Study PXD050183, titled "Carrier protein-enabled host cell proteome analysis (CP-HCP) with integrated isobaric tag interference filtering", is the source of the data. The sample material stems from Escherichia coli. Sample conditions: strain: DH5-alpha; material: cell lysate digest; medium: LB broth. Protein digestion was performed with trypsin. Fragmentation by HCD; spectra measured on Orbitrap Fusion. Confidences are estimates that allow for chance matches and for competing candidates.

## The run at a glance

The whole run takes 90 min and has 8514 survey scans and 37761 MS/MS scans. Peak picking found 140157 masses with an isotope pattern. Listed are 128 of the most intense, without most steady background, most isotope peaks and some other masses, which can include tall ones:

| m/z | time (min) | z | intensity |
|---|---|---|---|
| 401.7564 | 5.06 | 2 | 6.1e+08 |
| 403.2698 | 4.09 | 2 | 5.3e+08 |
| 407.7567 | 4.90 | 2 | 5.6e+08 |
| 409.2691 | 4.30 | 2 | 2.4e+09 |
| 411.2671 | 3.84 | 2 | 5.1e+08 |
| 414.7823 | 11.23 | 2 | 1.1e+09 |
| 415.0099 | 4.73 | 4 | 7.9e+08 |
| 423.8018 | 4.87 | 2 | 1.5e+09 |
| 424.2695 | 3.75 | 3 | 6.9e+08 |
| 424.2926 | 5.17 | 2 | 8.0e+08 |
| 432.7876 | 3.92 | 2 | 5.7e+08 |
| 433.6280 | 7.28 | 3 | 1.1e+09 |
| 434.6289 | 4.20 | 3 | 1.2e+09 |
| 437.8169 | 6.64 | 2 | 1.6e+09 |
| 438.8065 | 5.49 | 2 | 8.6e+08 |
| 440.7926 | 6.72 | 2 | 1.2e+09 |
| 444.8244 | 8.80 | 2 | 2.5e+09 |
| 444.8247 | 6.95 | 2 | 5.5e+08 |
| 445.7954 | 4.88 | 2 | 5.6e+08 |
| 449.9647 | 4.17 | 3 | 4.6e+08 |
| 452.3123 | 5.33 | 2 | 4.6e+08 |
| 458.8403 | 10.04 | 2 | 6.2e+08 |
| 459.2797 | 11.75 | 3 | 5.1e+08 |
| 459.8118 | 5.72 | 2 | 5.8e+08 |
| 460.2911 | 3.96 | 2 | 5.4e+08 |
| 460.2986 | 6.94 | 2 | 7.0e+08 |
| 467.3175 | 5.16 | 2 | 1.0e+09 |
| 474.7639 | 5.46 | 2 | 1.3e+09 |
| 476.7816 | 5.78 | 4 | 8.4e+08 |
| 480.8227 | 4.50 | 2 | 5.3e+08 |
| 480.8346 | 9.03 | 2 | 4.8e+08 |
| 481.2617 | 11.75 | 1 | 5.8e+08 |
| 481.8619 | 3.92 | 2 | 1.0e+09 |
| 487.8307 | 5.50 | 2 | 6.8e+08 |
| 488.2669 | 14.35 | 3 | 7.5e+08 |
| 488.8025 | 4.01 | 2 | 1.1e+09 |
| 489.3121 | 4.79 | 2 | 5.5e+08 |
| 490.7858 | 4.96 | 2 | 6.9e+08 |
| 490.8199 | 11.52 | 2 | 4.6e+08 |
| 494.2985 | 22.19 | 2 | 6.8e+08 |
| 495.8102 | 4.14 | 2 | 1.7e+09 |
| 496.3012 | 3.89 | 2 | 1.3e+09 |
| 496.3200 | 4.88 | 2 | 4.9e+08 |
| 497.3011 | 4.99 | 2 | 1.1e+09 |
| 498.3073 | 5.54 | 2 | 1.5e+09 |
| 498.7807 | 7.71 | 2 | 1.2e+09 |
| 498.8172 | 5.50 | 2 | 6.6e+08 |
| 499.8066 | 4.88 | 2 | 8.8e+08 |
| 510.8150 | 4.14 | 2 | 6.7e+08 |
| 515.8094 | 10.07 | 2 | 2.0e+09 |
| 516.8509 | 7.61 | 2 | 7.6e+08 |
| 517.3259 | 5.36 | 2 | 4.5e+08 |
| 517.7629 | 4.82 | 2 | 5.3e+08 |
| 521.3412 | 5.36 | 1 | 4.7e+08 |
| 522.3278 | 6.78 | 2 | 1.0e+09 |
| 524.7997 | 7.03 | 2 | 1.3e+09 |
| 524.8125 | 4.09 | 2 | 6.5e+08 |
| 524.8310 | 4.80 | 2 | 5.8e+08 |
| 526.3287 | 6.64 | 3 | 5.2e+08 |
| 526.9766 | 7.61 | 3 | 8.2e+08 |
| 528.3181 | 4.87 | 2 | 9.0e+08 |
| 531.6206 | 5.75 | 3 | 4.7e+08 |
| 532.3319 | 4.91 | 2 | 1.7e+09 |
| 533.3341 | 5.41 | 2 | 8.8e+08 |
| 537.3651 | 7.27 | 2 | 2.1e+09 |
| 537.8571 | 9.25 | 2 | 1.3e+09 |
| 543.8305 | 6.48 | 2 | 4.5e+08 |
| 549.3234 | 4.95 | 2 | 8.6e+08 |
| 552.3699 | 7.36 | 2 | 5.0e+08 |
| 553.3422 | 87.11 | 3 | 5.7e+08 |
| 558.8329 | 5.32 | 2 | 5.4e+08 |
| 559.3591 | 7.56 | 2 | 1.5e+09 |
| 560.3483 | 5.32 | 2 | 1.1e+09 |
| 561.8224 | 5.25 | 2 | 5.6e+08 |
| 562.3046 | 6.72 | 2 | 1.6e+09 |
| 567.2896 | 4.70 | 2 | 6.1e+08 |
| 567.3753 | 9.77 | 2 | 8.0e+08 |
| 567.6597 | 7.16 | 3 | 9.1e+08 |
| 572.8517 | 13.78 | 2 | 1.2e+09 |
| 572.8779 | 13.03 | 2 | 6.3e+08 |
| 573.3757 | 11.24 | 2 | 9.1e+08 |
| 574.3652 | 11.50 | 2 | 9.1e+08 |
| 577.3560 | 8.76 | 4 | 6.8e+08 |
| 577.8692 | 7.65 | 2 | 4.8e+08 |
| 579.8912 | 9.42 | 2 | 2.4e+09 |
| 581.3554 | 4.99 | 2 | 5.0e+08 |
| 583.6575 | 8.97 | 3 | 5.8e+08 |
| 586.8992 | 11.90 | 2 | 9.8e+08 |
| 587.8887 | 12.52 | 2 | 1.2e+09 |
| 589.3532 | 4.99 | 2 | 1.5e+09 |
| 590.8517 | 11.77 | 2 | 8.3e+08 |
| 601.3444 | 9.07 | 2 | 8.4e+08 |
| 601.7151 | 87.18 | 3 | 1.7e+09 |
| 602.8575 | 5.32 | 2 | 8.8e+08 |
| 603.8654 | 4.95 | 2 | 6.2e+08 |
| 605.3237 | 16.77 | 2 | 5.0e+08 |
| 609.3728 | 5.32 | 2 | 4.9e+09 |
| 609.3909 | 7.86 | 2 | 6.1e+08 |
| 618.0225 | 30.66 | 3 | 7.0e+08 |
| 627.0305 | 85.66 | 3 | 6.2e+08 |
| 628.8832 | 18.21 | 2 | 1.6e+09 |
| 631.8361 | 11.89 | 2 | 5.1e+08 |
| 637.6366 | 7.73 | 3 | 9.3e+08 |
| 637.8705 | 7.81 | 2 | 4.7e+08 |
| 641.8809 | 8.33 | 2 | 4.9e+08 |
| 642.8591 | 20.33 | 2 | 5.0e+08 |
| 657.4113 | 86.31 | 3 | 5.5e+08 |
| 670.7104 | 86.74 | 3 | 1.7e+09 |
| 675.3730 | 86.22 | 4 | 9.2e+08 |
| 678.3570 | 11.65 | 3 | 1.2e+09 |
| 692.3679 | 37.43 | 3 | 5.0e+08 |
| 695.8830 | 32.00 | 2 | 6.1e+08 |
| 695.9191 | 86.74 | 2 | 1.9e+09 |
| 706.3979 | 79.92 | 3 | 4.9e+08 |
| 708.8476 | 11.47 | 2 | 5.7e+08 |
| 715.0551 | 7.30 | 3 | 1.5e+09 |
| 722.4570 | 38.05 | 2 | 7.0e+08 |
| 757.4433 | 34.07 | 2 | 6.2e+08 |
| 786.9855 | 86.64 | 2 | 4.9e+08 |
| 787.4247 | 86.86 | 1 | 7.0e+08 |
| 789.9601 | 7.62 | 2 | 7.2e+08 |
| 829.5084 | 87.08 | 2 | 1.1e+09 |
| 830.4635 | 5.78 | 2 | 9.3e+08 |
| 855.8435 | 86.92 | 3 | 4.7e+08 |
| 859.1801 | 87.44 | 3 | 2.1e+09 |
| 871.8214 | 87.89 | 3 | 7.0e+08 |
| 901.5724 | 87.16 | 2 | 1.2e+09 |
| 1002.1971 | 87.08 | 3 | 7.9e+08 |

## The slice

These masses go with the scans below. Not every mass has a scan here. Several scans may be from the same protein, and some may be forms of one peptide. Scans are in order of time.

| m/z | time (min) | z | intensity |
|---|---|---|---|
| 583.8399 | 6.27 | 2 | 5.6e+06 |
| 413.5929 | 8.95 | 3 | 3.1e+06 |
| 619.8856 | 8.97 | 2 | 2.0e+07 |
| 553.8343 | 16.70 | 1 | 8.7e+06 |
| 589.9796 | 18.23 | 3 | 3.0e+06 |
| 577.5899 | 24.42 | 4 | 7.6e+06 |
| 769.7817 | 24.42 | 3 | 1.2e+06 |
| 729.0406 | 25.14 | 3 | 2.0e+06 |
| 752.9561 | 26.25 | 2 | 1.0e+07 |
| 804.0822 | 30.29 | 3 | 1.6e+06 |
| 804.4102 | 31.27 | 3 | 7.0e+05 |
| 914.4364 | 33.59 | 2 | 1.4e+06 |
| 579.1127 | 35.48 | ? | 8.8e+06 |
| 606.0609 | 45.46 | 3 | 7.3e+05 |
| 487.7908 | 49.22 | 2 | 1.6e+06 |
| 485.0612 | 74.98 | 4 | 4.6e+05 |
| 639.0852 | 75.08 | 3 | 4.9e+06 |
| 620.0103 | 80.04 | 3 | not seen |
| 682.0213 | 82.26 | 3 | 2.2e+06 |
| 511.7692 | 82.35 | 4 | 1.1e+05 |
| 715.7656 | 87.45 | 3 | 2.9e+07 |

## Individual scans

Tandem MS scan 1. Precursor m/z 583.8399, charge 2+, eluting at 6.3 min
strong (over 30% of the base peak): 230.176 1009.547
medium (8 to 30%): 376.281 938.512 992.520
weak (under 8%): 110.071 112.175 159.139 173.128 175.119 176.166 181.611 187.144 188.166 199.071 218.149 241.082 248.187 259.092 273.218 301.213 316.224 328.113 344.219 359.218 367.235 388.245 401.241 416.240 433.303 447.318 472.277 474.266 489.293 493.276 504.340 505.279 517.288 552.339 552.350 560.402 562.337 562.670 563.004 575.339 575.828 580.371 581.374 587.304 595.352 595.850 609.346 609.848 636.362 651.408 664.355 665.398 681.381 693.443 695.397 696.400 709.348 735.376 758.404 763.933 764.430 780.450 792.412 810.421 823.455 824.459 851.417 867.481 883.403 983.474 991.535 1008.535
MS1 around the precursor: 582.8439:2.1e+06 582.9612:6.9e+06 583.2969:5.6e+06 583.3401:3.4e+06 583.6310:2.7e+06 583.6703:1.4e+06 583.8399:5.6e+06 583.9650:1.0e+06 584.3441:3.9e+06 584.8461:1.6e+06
Labelled peaks: 376.281 = y1 +K(+229.16); 433.303 = y2 +G; 580.371 = y3 +F; 695.397 = y4 +D; 823.455 = y6 +GA; 344.219 = b1 +(+229.16)-N; 401.241 = b2 +G; 472.277 = b3 +A; 587.304 = b4 +D; 316.224 = a1
Candidates, best first:
1. (+229.16)-NGADFGK(+229.16), probability 0.90
From: Chaperone SurA (surA, P0ABZ8) (or a close relative)

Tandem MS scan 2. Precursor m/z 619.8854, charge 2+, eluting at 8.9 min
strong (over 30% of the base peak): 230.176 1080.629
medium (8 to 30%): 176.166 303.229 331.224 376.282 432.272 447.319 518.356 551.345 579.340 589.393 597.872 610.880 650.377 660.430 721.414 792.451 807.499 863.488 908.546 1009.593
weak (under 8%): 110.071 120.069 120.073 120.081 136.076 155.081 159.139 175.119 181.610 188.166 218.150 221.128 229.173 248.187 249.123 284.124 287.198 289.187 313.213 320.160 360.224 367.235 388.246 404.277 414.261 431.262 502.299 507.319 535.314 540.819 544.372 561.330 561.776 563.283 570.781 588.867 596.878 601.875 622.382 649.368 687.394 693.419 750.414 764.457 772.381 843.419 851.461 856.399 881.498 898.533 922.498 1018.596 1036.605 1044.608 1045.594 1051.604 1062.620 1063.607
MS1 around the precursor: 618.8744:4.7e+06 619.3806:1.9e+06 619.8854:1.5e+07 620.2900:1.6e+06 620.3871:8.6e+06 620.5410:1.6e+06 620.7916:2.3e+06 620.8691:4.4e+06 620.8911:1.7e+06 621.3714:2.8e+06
Labelled peaks: 376.282 = y1 +K(+229.16); 447.319 = y2 +A; 518.356 = y3 +A; 589.393 = y4 +A; 660.430 = y5 +A; 807.499 = y6 +F; 908.546 = y7 +T; 331.224 = b1 +(+229.16)-T; 432.272 = b2 +T; 579.340 = b3 +F; 650.377 = b4 +A; 721.414 = b5 +A; 792.451 = b6 +A; 863.488 = b7 +A; 414.261 = b2-18; 561.330 = b3-18; 303.229 = a1; 404.277 = a2; 551.345 = a3; 622.382 = a4; 693.419 = a5; 764.457 = a6; 610.880 = precursor-18^2; 120.081 = F immonium
Candidates, best first:
1. (+229.16)-TTFAAAAK(+229.16), probability 0.99
From: Chaperone SurA (surA, P0ABZ8)

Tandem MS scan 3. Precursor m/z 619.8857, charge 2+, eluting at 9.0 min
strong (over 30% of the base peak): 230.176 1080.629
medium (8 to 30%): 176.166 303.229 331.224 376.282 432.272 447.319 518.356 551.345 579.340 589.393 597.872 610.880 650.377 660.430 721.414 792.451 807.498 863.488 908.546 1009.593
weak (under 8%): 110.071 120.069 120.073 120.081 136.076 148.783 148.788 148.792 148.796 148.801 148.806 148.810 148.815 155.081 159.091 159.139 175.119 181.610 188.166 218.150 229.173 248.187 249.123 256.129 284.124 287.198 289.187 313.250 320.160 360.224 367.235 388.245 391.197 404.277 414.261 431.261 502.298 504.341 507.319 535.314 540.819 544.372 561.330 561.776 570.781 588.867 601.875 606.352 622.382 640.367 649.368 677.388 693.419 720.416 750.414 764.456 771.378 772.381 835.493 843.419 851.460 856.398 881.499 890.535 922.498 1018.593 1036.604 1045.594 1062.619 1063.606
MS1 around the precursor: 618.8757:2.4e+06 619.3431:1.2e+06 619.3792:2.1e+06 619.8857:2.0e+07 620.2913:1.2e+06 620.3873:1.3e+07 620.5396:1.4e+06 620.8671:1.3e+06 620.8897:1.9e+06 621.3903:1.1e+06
The same precursor as scan 2 and at about the same time. Shared peaks include scan 2's b7, y1, y2, y3, y4, y5, y6 and y7.
Labelled peaks: 376.282 = y1 +K(+229.16); 447.319 = y2 +A; 518.356 = y3 +A; 589.393 = y4 +A; 660.430 = y5 +A; 807.498 = y6 +F; 908.546 = y7 +T; 331.224 = b1 +(+229.16)-T; 432.272 = b2 +T; 579.340 = b3 +F; 650.377 = b4 +A; 721.414 = b5 +A; 792.451 = b6 +A; 863.488 = b7 +A; 890.535 = y7-18; 414.261 = b2-18; 561.330 = b3-18; 303.229 = a1; 404.277 = a2; 551.345 = a3; 622.382 = a4; 693.419 = a5; 764.456 = a6; 835.493 = a7; 610.880 = precursor-18^2; 120.081 = F immonium
Candidates, best first:
1. (+229.16)-TTFAAAAK(+229.16), probability 0.99
From: Chaperone SurA (surA, P0ABZ8)

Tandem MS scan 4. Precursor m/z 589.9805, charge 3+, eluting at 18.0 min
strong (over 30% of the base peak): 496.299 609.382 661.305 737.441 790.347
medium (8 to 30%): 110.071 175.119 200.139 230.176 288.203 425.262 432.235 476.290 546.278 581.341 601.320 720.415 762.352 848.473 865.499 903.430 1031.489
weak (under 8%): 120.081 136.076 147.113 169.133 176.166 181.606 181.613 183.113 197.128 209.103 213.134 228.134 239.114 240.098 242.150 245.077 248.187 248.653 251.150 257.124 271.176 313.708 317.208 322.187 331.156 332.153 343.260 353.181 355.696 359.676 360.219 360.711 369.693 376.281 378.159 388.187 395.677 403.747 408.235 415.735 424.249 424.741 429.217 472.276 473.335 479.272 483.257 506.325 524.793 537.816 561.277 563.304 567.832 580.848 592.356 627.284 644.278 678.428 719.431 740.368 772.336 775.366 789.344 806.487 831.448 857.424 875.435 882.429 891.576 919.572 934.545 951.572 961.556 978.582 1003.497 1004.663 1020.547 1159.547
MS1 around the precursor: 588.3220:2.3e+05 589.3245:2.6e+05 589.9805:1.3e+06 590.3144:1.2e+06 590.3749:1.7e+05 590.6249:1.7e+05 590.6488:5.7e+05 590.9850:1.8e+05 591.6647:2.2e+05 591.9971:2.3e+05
Labelled peaks: 175.119 = y1 +R; 288.203 = y2 +L; 425.262 = y3 +H; 213.134 = y3^2; 496.299 = y4 +A; 248.653 = y4^2; 609.382 = y5 +I; 737.441 = y6 +Q; 865.499 = y7 +Q; 978.582 = y8 +L; 661.305 = b4; 790.347 = b5 +E; 903.430 = b6 +L; 1031.489 = b7 +Q; 1159.547 = b8 +Q; 271.176 = y2-17; 408.235 = y3-17; 479.272 = y4-17; 592.356 = y5-17; 720.415 = y6-17; 360.711 = y6-17^2; 848.473 = y7-17; 424.741 = y7-17^2; 961.556 = y8-17; 644.278 = b4-17; 772.336 = b5-18; 875.435 = a6; 209.103 = AH internal; 242.150 = LQ internal; 245.077 = DE internal; 251.150 = HL internal; 257.124 = QQ internal; 322.187 = IAH internal; 110.071 = H immonium
Candidates, best first:
1. (+229.16)-SDNDELQQIAHLR, probability 0.99
From: Pyridoxine/pyridoxamine 5'-phosphate oxidase (pdxH, Q8X647)

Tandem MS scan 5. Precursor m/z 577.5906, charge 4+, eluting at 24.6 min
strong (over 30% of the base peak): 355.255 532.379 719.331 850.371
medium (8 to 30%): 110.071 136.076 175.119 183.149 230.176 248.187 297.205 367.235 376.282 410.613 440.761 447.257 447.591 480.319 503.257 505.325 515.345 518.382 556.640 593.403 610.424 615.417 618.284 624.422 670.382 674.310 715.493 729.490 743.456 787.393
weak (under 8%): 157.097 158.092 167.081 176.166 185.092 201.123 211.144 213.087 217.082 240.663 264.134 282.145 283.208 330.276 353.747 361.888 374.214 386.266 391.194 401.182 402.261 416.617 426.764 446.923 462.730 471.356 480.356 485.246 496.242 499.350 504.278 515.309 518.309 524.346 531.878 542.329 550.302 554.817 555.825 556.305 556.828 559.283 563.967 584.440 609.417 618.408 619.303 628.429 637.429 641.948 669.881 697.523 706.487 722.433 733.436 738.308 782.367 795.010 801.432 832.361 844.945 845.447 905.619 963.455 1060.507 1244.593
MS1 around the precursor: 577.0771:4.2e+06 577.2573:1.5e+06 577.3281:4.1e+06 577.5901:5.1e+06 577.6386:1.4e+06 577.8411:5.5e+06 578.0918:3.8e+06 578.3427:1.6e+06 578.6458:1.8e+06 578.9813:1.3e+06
Labelled peaks: 175.119 = y1 +R; 374.214 = y3 +QA; 503.257 = y4 +E; 618.284 = y5 +D; 719.331 = y6 +T; 850.371 = y7 +M; 963.455 = y8 +I; 1060.507 = y9 +P; 1244.593 = y11 +PS; 801.432 = y12^2 +K(+229.16); 367.235 = b1 +(+229.16)-H; 480.319 = b2 +I; 240.663 = b2^2; 593.403 = b3 +L; 297.205 = b3^2; 706.487 = b4 +L; 353.747 = b4^2; 532.379 = b5^2 +K(+229.16); 355.255 = b5^3; 624.422 = b7^2 +PS; 416.617 = b7^3; 729.490 = b9^2 +PI; 795.010 = b10^2 +M; 158.092 = y1-17; 485.246 = y4-18; 832.361 = y7-18; 615.417 = b7-18^2; 157.097 = PS-28 internal; 167.081 = PS-18 internal; 183.149 = PI-28 internal; 185.092 = PS internal; 211.144 = PI internal; 217.082 = TD internal; 264.134 = PSP-18 internal; 282.145 = PSP internal; 471.356 = LK(+229.16) internal; 584.440 = LLK(+229.16) internal; 697.523 = ILLK(+229.16) internal; 110.071 = H immonium
Candidates, best first:
1. (+229.16)-HILLK(+229.16)PSPIMTDEQAR, probability 0.99
From: Chaperone SurA (surA, P0ABZ8)

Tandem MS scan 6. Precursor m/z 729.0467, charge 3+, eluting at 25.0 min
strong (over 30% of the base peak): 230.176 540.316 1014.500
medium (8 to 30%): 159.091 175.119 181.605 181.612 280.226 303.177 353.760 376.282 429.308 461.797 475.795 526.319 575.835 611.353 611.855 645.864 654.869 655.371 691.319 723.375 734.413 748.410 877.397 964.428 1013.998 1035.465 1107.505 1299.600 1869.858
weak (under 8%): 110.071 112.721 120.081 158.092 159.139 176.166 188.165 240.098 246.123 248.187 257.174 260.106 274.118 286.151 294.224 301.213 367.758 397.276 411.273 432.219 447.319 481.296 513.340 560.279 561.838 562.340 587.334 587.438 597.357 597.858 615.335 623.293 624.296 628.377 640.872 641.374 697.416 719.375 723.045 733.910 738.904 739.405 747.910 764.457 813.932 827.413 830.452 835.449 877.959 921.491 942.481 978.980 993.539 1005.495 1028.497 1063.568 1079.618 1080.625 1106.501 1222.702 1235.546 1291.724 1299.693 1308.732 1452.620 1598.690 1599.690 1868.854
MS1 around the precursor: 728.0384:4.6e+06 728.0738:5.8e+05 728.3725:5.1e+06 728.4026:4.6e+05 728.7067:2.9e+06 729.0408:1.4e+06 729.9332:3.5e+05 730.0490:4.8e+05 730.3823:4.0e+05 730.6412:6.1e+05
Labelled peaks: 175.119 = y1 +R; 303.177 = y2 +Q; 432.219 = y3 +E; 560.279 = y4 +Q; 691.319 = y5 +M; 877.397 = y6 +W; 964.428 = y7 +S; 1035.465 = y8 +A; 1106.501 = y9 +A; 1235.546 = y10 +E; 1598.690 = y13 +FSE; 587.438 = b1 +(+229.16)-K(+229.16); 367.758 = b2^2 +F; 411.273 = b3^2 +S; 475.795 = b4^2 +E; 1079.618 = b5 +E; 540.316 = b5^2; 575.835 = b6^2 +A; 611.353 = b7^2 +A; 1308.732 = b8 +S; 654.869 = b8^2; 747.910 = b9^2 +W; 158.092 = y1-17; 286.151 = y2-17; 645.864 = b8-18^2; 738.904 = b9-18^2; 723.045 = precursor-18^3; 723.375 = precursor-17^3; 120.081 = F immonium; 159.091 = W immonium; 611.855 = b7^2 iso1; 655.371 = b8^2 iso1; 739.405 = b9-18^2 iso1; 1080.625 = b5 iso1
Candidates, best first:
1. (+229.16)-K(+229.16)FSEEAASWMQEQR, probability 0.99
From: Chaperone SurA (surA, P0ABZ8)

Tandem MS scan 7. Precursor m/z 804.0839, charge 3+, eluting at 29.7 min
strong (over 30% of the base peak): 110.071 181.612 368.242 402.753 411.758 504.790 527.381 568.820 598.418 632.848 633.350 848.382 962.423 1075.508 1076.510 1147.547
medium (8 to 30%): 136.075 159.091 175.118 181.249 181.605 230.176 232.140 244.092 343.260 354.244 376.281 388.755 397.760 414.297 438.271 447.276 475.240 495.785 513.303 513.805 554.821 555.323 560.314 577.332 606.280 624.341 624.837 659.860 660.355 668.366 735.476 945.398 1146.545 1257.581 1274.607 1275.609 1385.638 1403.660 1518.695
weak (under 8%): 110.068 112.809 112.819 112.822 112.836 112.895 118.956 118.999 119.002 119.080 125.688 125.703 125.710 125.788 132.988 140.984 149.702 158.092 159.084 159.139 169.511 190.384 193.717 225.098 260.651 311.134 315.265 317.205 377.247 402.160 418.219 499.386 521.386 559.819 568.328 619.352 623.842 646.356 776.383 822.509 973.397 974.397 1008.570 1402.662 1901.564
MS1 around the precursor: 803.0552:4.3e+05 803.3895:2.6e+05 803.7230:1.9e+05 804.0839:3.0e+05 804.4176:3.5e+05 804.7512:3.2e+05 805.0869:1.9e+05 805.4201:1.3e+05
Labelled peaks: 175.118 = y1 +R; 232.140 = y2 +G; 418.219 = y3 +W; 475.240 = y4 +G; 606.280 = y5 +M; 848.382 = y8 +GGQ; 962.423 = y9 +N; 1075.508 = y10 +L; 1146.545 = y11 +A; 1274.607 = y12 +Q; 1402.662 = y13 +Q; 343.260 = b1 +(+229.16)-L; 414.297 = b2 +A; 527.381 = b3 +I; 598.418 = b4 +A; 735.476 = b5 +H; 368.242 = b5^2; 822.509 = b6 +S; 411.758 = b6^2; 447.276 = b7^2 +A; 1008.570 = b8 +D; 504.790 = b8^2; 568.820 = b9^2 +Q; 632.848 = b10^2 +Q; 668.366 = b11^2 +A; 158.092 = y1-17; 945.398 = y9-17; 1257.581 = y12-17; 1385.638 = y13-17; 402.753 = b6-18^2; 438.271 = b7-18^2; 495.785 = b8-18^2; 559.819 = b9-18^2; 560.314 = b9-17^2; 623.842 = b10-18^2; 624.341 = b10-17^2; 659.860 = b11-17^2; 315.265 = a1; 499.386 = a3; 225.098 = HS internal; 244.092 = DQ internal; 402.160 = SADQ internal; 110.071 = H immonium; 159.091 = W immonium; 624.837 = b10-17^2 iso1; 633.350 = b10^2 iso1; 1076.510 = y10 iso1; 1147.547 = y11 iso1; 1275.609 = y12 iso1; 1403.660 = y13 iso1
Candidates, best first:
1. (+229.16)-LAIAHSADQQALNGGQMGWGR, probability 0.99
From: Chaperone SurA (surA, P0ABZ8)

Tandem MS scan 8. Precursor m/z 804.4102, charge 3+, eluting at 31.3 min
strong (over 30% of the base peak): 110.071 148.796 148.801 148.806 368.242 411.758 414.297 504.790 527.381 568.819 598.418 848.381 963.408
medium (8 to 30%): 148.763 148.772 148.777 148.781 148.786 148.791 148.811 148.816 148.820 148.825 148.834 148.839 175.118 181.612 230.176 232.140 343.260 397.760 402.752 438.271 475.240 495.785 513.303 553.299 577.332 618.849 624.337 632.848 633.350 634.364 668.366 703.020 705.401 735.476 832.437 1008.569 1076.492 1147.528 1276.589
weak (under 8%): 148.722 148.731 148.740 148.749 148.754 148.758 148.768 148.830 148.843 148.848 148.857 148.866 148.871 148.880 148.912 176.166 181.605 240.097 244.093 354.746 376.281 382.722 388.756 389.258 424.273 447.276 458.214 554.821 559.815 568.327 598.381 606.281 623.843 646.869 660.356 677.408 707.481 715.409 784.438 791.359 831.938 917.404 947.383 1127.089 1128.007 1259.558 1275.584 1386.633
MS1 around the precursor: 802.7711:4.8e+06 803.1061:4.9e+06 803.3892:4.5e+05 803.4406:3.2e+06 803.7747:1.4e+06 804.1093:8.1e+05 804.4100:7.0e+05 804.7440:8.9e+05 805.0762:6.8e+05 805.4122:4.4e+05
Compared with scan 7, this peptide measures about 0.98 Da heavier. Recurring here: that scan's b9^2, b10^2, b11^2, y1, y2, y4, y5 and y8. Shifted by that mass: scan 7's y9 to 963.408, y10 to 1076.492, y11 to 1147.528, y12 to 1275.584.
Labelled peaks: 175.118 = y1 +R; 232.140 = y2 +G; 475.240 = y4 +GW; 606.281 = y5 +M; 791.359 = y7 +GQ; 848.381 = y8 +G; 963.408 = y9 +N(+0.98); 1076.492 = y10 +L; 1147.528 = y11 +A; 1275.584 = y12 +Q; 343.260 = b1 +(+229.16)-L; 414.297 = b2 +A; 527.381 = b3 +I; 598.418 = b4 +A; 735.476 = b5 +H; 368.242 = b5^2; 411.758 = b6^2 +S; 447.276 = b7^2 +A; 1008.569 = b8 +D; 504.790 = b8^2; 568.819 = b9^2 +Q; 632.848 = b10^2 +Q; 668.366 = b11^2 +A; 458.214 = y4-17; 1386.633 = y13-17; 402.752 = b6-18^2; 438.271 = b7-18^2; 495.785 = b8-18^2; 559.815 = b9-18^2; 623.843 = b10-18^2; 624.337 = b10-17^2; 707.481 = a5; 244.093 = DQ internal; 110.071 = H immonium; 633.350 = b10^2 iso1
Candidates, best first:
1. (+229.16)-LAIAHSADQQALN(+0.98)GGQMGWGR, probability 0.99
From: Chaperone SurA (surA, P0ABZ8)

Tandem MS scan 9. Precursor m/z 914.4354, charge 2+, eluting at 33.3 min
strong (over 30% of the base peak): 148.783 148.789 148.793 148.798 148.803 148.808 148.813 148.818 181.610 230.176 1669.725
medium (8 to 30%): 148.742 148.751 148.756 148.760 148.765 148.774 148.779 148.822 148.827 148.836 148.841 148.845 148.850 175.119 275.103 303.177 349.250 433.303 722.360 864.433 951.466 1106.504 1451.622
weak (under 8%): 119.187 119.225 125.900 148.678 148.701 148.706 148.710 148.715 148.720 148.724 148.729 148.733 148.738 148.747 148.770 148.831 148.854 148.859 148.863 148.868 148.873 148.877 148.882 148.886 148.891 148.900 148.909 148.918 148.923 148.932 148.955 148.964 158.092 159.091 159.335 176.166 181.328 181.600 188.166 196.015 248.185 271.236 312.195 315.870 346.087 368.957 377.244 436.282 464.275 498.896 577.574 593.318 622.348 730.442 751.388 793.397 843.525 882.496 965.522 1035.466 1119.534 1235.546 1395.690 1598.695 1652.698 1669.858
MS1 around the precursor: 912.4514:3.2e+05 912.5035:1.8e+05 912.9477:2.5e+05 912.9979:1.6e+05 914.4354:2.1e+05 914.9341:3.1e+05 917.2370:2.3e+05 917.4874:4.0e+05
Compared with scan 6, this peptide measures about 357.26 Da lighter. The peaks in common include that scan's y1, y2, y8, y9 and y10. Shifted by that mass: scan 6's b5 to 722.360 (b4 here), b8 to 951.466 (b7 here).
Labelled peaks: 175.119 = y1 +R; 303.177 = y2 +Q; 1035.466 = y8; 1106.504 = y9 +A; 1235.546 = y10 +E; 1451.622 = y12 +SE; 377.244 = b1 +(+229.16)-F; 464.275 = b2 +S; 593.318 = b3 +E; 722.360 = b4 +E; 793.397 = b5 +A; 864.433 = b6 +A; 951.466 = b7 +S; 158.092 = y1-17; 1119.534 = b8-18; 349.250 = a1; 436.282 = a2; 159.091 = W immonium
Candidates, best first:
1. (+229.16)-FSEEAASWMQEQR, probability 0.90
From: Chaperone SurA (surA, P0ABZ8)

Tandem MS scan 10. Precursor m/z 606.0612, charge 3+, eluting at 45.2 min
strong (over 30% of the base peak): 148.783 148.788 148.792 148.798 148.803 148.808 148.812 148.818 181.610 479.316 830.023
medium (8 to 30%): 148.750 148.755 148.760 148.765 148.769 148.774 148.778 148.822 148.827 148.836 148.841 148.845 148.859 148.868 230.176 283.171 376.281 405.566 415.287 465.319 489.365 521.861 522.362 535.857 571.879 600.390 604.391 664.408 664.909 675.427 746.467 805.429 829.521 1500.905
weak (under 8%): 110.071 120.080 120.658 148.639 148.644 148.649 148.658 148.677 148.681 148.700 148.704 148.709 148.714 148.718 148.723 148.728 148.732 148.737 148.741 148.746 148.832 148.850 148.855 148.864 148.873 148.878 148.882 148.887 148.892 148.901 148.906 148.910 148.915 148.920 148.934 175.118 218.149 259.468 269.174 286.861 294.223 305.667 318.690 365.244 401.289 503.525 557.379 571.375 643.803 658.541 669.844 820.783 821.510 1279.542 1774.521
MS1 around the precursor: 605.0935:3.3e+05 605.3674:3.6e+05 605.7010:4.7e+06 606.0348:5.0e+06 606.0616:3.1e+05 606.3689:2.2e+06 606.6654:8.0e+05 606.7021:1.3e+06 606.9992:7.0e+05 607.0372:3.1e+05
Labelled peaks: 376.281 = y1 +K(+229.16); 489.365 = y2 +I; 604.391 = y3 +D; 675.427 = y4 +A; 746.467 = y5 +A; 294.223 = b1^2 +(+229.16)-K(+229.16); 415.287 = b3^2 +LE; 479.316 = b4^2 +Q; 535.857 = b5^2 +I; 571.375 = b6^2 +A; 664.408 = b8^2 +AD; 600.390 = precursor-17^3; 664.909 = b8^2 iso1
Candidates, best first:
1. (+229.16)-K(+229.16)LEQIAADIK(+229.16), probability 0.90
From: Chaperone SurA (surA, P0ABZ8)

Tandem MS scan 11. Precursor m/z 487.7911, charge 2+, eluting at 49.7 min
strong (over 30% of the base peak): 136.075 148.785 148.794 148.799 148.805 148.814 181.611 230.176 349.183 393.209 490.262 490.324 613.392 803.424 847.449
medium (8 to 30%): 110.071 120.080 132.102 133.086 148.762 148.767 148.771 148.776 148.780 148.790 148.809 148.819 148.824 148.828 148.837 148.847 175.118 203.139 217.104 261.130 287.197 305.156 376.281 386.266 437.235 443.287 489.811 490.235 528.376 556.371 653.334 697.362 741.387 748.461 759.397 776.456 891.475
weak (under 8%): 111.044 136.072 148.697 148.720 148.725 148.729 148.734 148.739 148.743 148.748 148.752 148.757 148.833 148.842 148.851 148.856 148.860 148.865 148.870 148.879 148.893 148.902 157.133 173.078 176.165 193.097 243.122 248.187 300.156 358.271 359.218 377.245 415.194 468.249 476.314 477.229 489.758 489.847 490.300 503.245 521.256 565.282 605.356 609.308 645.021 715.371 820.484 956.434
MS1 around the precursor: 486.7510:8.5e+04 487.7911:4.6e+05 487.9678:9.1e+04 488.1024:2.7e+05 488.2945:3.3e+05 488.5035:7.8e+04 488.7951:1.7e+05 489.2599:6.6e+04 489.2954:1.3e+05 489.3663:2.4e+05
Labelled peaks: none
Candidates, best first: no peptide assigned

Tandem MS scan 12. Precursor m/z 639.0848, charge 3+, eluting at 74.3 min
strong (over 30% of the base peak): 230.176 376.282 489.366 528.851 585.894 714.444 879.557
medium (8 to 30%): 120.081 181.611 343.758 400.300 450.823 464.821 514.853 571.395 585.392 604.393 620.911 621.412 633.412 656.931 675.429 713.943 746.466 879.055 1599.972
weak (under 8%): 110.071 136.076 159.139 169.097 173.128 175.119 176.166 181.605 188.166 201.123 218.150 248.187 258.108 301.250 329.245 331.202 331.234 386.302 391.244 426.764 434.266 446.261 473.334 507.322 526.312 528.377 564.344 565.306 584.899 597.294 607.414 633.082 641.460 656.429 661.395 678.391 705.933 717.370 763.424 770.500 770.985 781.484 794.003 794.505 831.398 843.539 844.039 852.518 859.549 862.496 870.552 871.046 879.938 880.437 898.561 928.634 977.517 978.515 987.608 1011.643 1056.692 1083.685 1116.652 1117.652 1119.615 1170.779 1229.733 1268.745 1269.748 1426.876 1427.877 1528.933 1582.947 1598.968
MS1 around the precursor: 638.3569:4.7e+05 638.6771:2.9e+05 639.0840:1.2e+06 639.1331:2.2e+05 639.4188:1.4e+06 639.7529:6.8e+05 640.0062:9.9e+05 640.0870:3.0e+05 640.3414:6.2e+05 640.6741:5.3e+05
Compared with scan 10, the neutral mass is about 99.07 Da heavier. Shared peaks include scan 10's y1, y2, y3, y4 and y5. Shifted by that mass, divided by the ion's charge: scan 10's b1^2 to 343.758 (b2^2 here), b3^2 to 464.821 (b4^2 here), b4^2 to 528.851 (b5^2 here), b5^2 to 585.392 (b6^2 here), b6^2 to 620.911 (b7^2 here).
Labelled peaks: 376.282 = y1 +K(+229.16); 489.366 = y2 +I; 604.393 = y3 +D; 675.429 = y4 +A; 746.466 = y5 +A; 859.549 = y6 +I; 987.608 = y7 +Q; 1116.652 = y8 +E; 1229.733 = y9 +L; 794.003 = y10^2 +K(+229.16); 329.245 = b1 +(+229.16)-V; 343.758 = b2^2 +K(+229.16); 400.300 = b3^2 +L; 928.634 = b4 +E; 464.821 = b4^2; 1056.692 = b5 +Q; 528.851 = b5^2; 585.392 = b6^2 +I; 620.911 = b7^2 +A; 656.429 = b8^2 +A; 1426.876 = b9 +D; 713.943 = b9^2; 301.250 = a1; 633.082 = precursor-18^3; 633.412 = precursor-17^3; 585.894 = b6^2 iso1; 621.412 = b7^2 iso1; 656.931 = b8^2 iso1; 714.444 = b9^2 iso1; 794.505 = y10^2 iso1; 1117.652 = y8 iso1; 1427.877 = b9 iso1
Candidates, best first:
1. (+229.16)-VK(+229.16)LEQIAADIK(+229.16), probability 0.99
From: Chaperone SurA (surA, P0ABZ8)

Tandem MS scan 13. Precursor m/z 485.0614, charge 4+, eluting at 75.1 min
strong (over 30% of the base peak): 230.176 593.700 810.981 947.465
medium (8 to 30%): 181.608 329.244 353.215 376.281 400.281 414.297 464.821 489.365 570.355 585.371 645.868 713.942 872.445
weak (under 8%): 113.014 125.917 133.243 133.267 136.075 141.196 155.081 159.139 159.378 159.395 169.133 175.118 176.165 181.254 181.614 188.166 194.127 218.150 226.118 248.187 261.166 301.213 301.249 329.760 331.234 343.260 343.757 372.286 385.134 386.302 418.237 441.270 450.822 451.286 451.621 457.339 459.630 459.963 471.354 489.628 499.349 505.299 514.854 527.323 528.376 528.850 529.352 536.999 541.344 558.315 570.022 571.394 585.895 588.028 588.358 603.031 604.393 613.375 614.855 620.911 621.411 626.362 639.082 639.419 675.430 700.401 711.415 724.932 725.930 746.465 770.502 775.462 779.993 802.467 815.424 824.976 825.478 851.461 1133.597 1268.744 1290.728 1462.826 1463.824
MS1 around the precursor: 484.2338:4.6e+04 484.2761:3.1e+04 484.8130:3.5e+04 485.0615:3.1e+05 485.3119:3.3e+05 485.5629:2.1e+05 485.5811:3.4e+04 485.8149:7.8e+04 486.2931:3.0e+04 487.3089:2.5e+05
Labelled peaks: none
Candidates, best first: none found

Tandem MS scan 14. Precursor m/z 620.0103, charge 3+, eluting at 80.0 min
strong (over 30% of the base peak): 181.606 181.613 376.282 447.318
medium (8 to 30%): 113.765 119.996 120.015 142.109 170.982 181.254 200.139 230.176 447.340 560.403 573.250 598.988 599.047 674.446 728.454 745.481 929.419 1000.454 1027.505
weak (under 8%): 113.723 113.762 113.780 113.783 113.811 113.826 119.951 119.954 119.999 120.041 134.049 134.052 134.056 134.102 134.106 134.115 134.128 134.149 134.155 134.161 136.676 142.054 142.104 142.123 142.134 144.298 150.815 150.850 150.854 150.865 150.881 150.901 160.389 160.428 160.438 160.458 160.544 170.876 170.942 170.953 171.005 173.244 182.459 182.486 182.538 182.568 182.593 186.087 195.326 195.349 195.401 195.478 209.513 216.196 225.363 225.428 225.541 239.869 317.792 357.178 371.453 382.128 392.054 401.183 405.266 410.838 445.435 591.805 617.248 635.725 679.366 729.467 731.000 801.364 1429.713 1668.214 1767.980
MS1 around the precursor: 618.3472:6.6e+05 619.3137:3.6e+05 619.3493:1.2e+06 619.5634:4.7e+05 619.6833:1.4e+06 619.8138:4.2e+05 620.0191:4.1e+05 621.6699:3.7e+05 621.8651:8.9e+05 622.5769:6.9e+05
Labelled peaks: 376.282 = y1 +K(+229.16); 447.318 = y2 +A; 560.403 = y3 +I; 674.446 = y4 +N; 745.481 = y5 +A; 573.250 = b5; 801.364 = b7 +LD; 929.419 = b8 +Q; 1000.454 = b9 +A; 728.454 = y5-17; 357.178 = QLD internal
Candidates, best first:
1. ISDEQLDQAIANIAK(+229.16), probability 0.99
From: Chaperone SurA (surA, P0ABZ8)

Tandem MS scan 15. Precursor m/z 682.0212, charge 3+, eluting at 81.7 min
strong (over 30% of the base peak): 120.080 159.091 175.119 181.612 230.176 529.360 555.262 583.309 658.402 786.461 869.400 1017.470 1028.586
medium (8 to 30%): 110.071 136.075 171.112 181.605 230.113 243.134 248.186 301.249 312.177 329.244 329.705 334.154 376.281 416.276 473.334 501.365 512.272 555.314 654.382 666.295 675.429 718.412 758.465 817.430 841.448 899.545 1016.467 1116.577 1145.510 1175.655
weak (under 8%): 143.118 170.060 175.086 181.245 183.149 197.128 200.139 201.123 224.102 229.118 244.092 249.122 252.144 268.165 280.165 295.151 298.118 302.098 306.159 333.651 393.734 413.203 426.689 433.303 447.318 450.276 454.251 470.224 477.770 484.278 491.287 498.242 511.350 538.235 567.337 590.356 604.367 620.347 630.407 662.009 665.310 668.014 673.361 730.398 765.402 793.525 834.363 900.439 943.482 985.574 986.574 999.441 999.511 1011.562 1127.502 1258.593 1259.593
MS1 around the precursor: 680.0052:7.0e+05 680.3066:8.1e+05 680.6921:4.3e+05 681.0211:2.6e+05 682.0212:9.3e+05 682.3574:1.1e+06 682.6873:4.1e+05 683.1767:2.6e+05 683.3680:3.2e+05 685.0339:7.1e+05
Labelled peaks: 175.119 = y1 +R; 312.177 = y2 +H; 498.242 = y4 +GE; 555.262 = y5 +G; 869.400 = y7 +WQ; 1016.467 = y8 +F; 1145.510 = y9 +E; 1258.593 = y10 +I; 329.244 = b1 +(+229.16)-V; 416.276 = b2 +S; 529.360 = b3 +L; 658.402 = b4 +E; 786.461 = b5 +Q; 899.545 = b6 +I; 1028.586 = b7 +E; 1175.655 = b8 +F; 295.151 = y2-17; 538.235 = y5-17; 665.310 = y6-18; 666.295 = y6-17; 333.651 = y6-17^2; 426.689 = y7-17^2; 999.441 = y8-17; 1127.502 = y9-18; 511.350 = b3-18; 1011.562 = b7-17; 301.249 = a1; 501.365 = a3; 630.407 = a4; 758.465 = a5; 201.123 = SL internal; 243.134 = LE internal; 244.092 = GGE internal; 306.159 = FW-28 internal; 334.154 = FW internal; 484.278 = LEQI internal; 110.071 = H immonium; 120.080 = F immonium; 159.091 = W immonium; 1017.470 = y8 iso1; 1259.593 = y10 iso1
Candidates, best first:
1. (+229.16)-VSLEQIEFWQGGEHR, probability 0.99
From: Pyridoxine/pyridoxamine 5'-phosphate oxidase (pdxH, Q8X647)

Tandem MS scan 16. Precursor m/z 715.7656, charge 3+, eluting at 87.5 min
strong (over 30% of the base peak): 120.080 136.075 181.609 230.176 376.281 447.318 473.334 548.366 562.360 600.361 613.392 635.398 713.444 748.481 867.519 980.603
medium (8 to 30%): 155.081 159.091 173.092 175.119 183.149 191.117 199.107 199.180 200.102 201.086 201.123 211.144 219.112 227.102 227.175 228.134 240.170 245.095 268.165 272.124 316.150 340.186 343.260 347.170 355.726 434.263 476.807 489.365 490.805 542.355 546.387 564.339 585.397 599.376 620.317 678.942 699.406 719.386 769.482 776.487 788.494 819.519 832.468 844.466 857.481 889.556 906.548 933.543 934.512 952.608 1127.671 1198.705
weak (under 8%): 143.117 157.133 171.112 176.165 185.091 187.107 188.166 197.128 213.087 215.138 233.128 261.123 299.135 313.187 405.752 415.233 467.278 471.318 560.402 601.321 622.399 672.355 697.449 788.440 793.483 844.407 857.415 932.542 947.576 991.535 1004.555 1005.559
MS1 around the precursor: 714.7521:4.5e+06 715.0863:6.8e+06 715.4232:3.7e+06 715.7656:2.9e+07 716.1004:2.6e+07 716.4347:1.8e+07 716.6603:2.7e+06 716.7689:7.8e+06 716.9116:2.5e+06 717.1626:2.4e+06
Labelled peaks: 376.281 = y1 +K(+229.16); 447.318 = y2 +A; 548.366 = y3 +T; 635.398 = y4 +S; 748.481 = y5 +L; 819.519 = y6 +A; 947.576 = y7 +Q; 343.260 = b1 +(+229.16)-I; 471.318 = b2 +Q; 600.361 = b3 +E; 713.444 = b4 +L; 867.519 = b6 +PG; 980.603 = b7 +I; 1127.671 = b8 +F; 1198.705 = b9 +A; 793.483 = b5-17; 952.608 = a7; 268.165 = LPG internal; 313.187 = QAL internal; 340.186 = ELP internal; 120.080 = F immonium
Candidates, best first:
1. (+229.16)-IQELPGIFAQALSTAK(+229.16), probability 0.99
From: Chaperone SurA (surA, P0ABZ8)

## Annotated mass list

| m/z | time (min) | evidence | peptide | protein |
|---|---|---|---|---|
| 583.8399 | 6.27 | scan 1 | (+229.16)-NGADFGK(+229.16) | surA (or a close relative) |
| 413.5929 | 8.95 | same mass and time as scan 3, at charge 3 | (+229.16)-TTFAAAAK(+229.16) | surA |
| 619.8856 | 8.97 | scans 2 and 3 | (+229.16)-TTFAAAAK(+229.16) | surA |
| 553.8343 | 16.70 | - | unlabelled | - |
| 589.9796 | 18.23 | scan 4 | (+229.16)-SDNDELQQIAHLR | pdxH |
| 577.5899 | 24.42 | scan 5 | (+229.16)-HILLK(+229.16)PSPIMTDEQAR | surA |
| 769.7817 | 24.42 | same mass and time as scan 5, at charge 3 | (+229.16)-HILLK(+229.16)PSPIMTDEQAR | surA |
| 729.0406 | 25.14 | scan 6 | (+229.16)-K(+229.16)FSEEAASWMQEQR | surA |
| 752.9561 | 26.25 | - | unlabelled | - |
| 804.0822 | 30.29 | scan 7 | (+229.16)-LAIAHSADQQALNGGQMGWGR | surA |
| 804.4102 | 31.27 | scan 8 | (+229.16)-LAIAHSADQQALN(+0.98)GGQMGWGR | surA |
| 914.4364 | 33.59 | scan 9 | (+229.16)-FSEEAASWMQEQR | surA |
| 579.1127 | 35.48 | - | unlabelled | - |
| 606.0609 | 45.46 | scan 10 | (+229.16)-K(+229.16)LEQIAADIK(+229.16) | surA |
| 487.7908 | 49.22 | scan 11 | unlabelled | - |
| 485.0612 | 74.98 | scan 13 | unlabelled | - |
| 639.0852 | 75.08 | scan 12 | (+229.16)-VK(+229.16)LEQIAADIK(+229.16) | surA |
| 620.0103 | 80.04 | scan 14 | ISDEQLDQAIANIAK(+229.16) | surA |
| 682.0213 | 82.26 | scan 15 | (+229.16)-VSLEQIEFWQGGEHR | pdxH |
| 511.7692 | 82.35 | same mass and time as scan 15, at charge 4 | (+229.16)-VSLEQIEFWQGGEHR | pdxH |
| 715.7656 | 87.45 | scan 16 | (+229.16)-IQELPGIFAQALSTAK(+229.16) | surA |

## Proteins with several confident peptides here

- Scans 1, 2, 3, 5, 6, 7, 8, 9, 10, 12, 14 and 16: 10 peptides of Chaperone SurA (surA, P0ABZ8). These scans cover residues 91-105, 208-251, 289-315, 319-326 and 405-418 of its 428 residues. 1 of the peptides could also come from a close relative.
- Scans 4 and 15: 2 peptides of Pyridoxine/pyridoxamine 5'-phosphate oxidase (pdxH, Q8X647). These scans cover residues 2-14 and 183-197 of its 218 residues.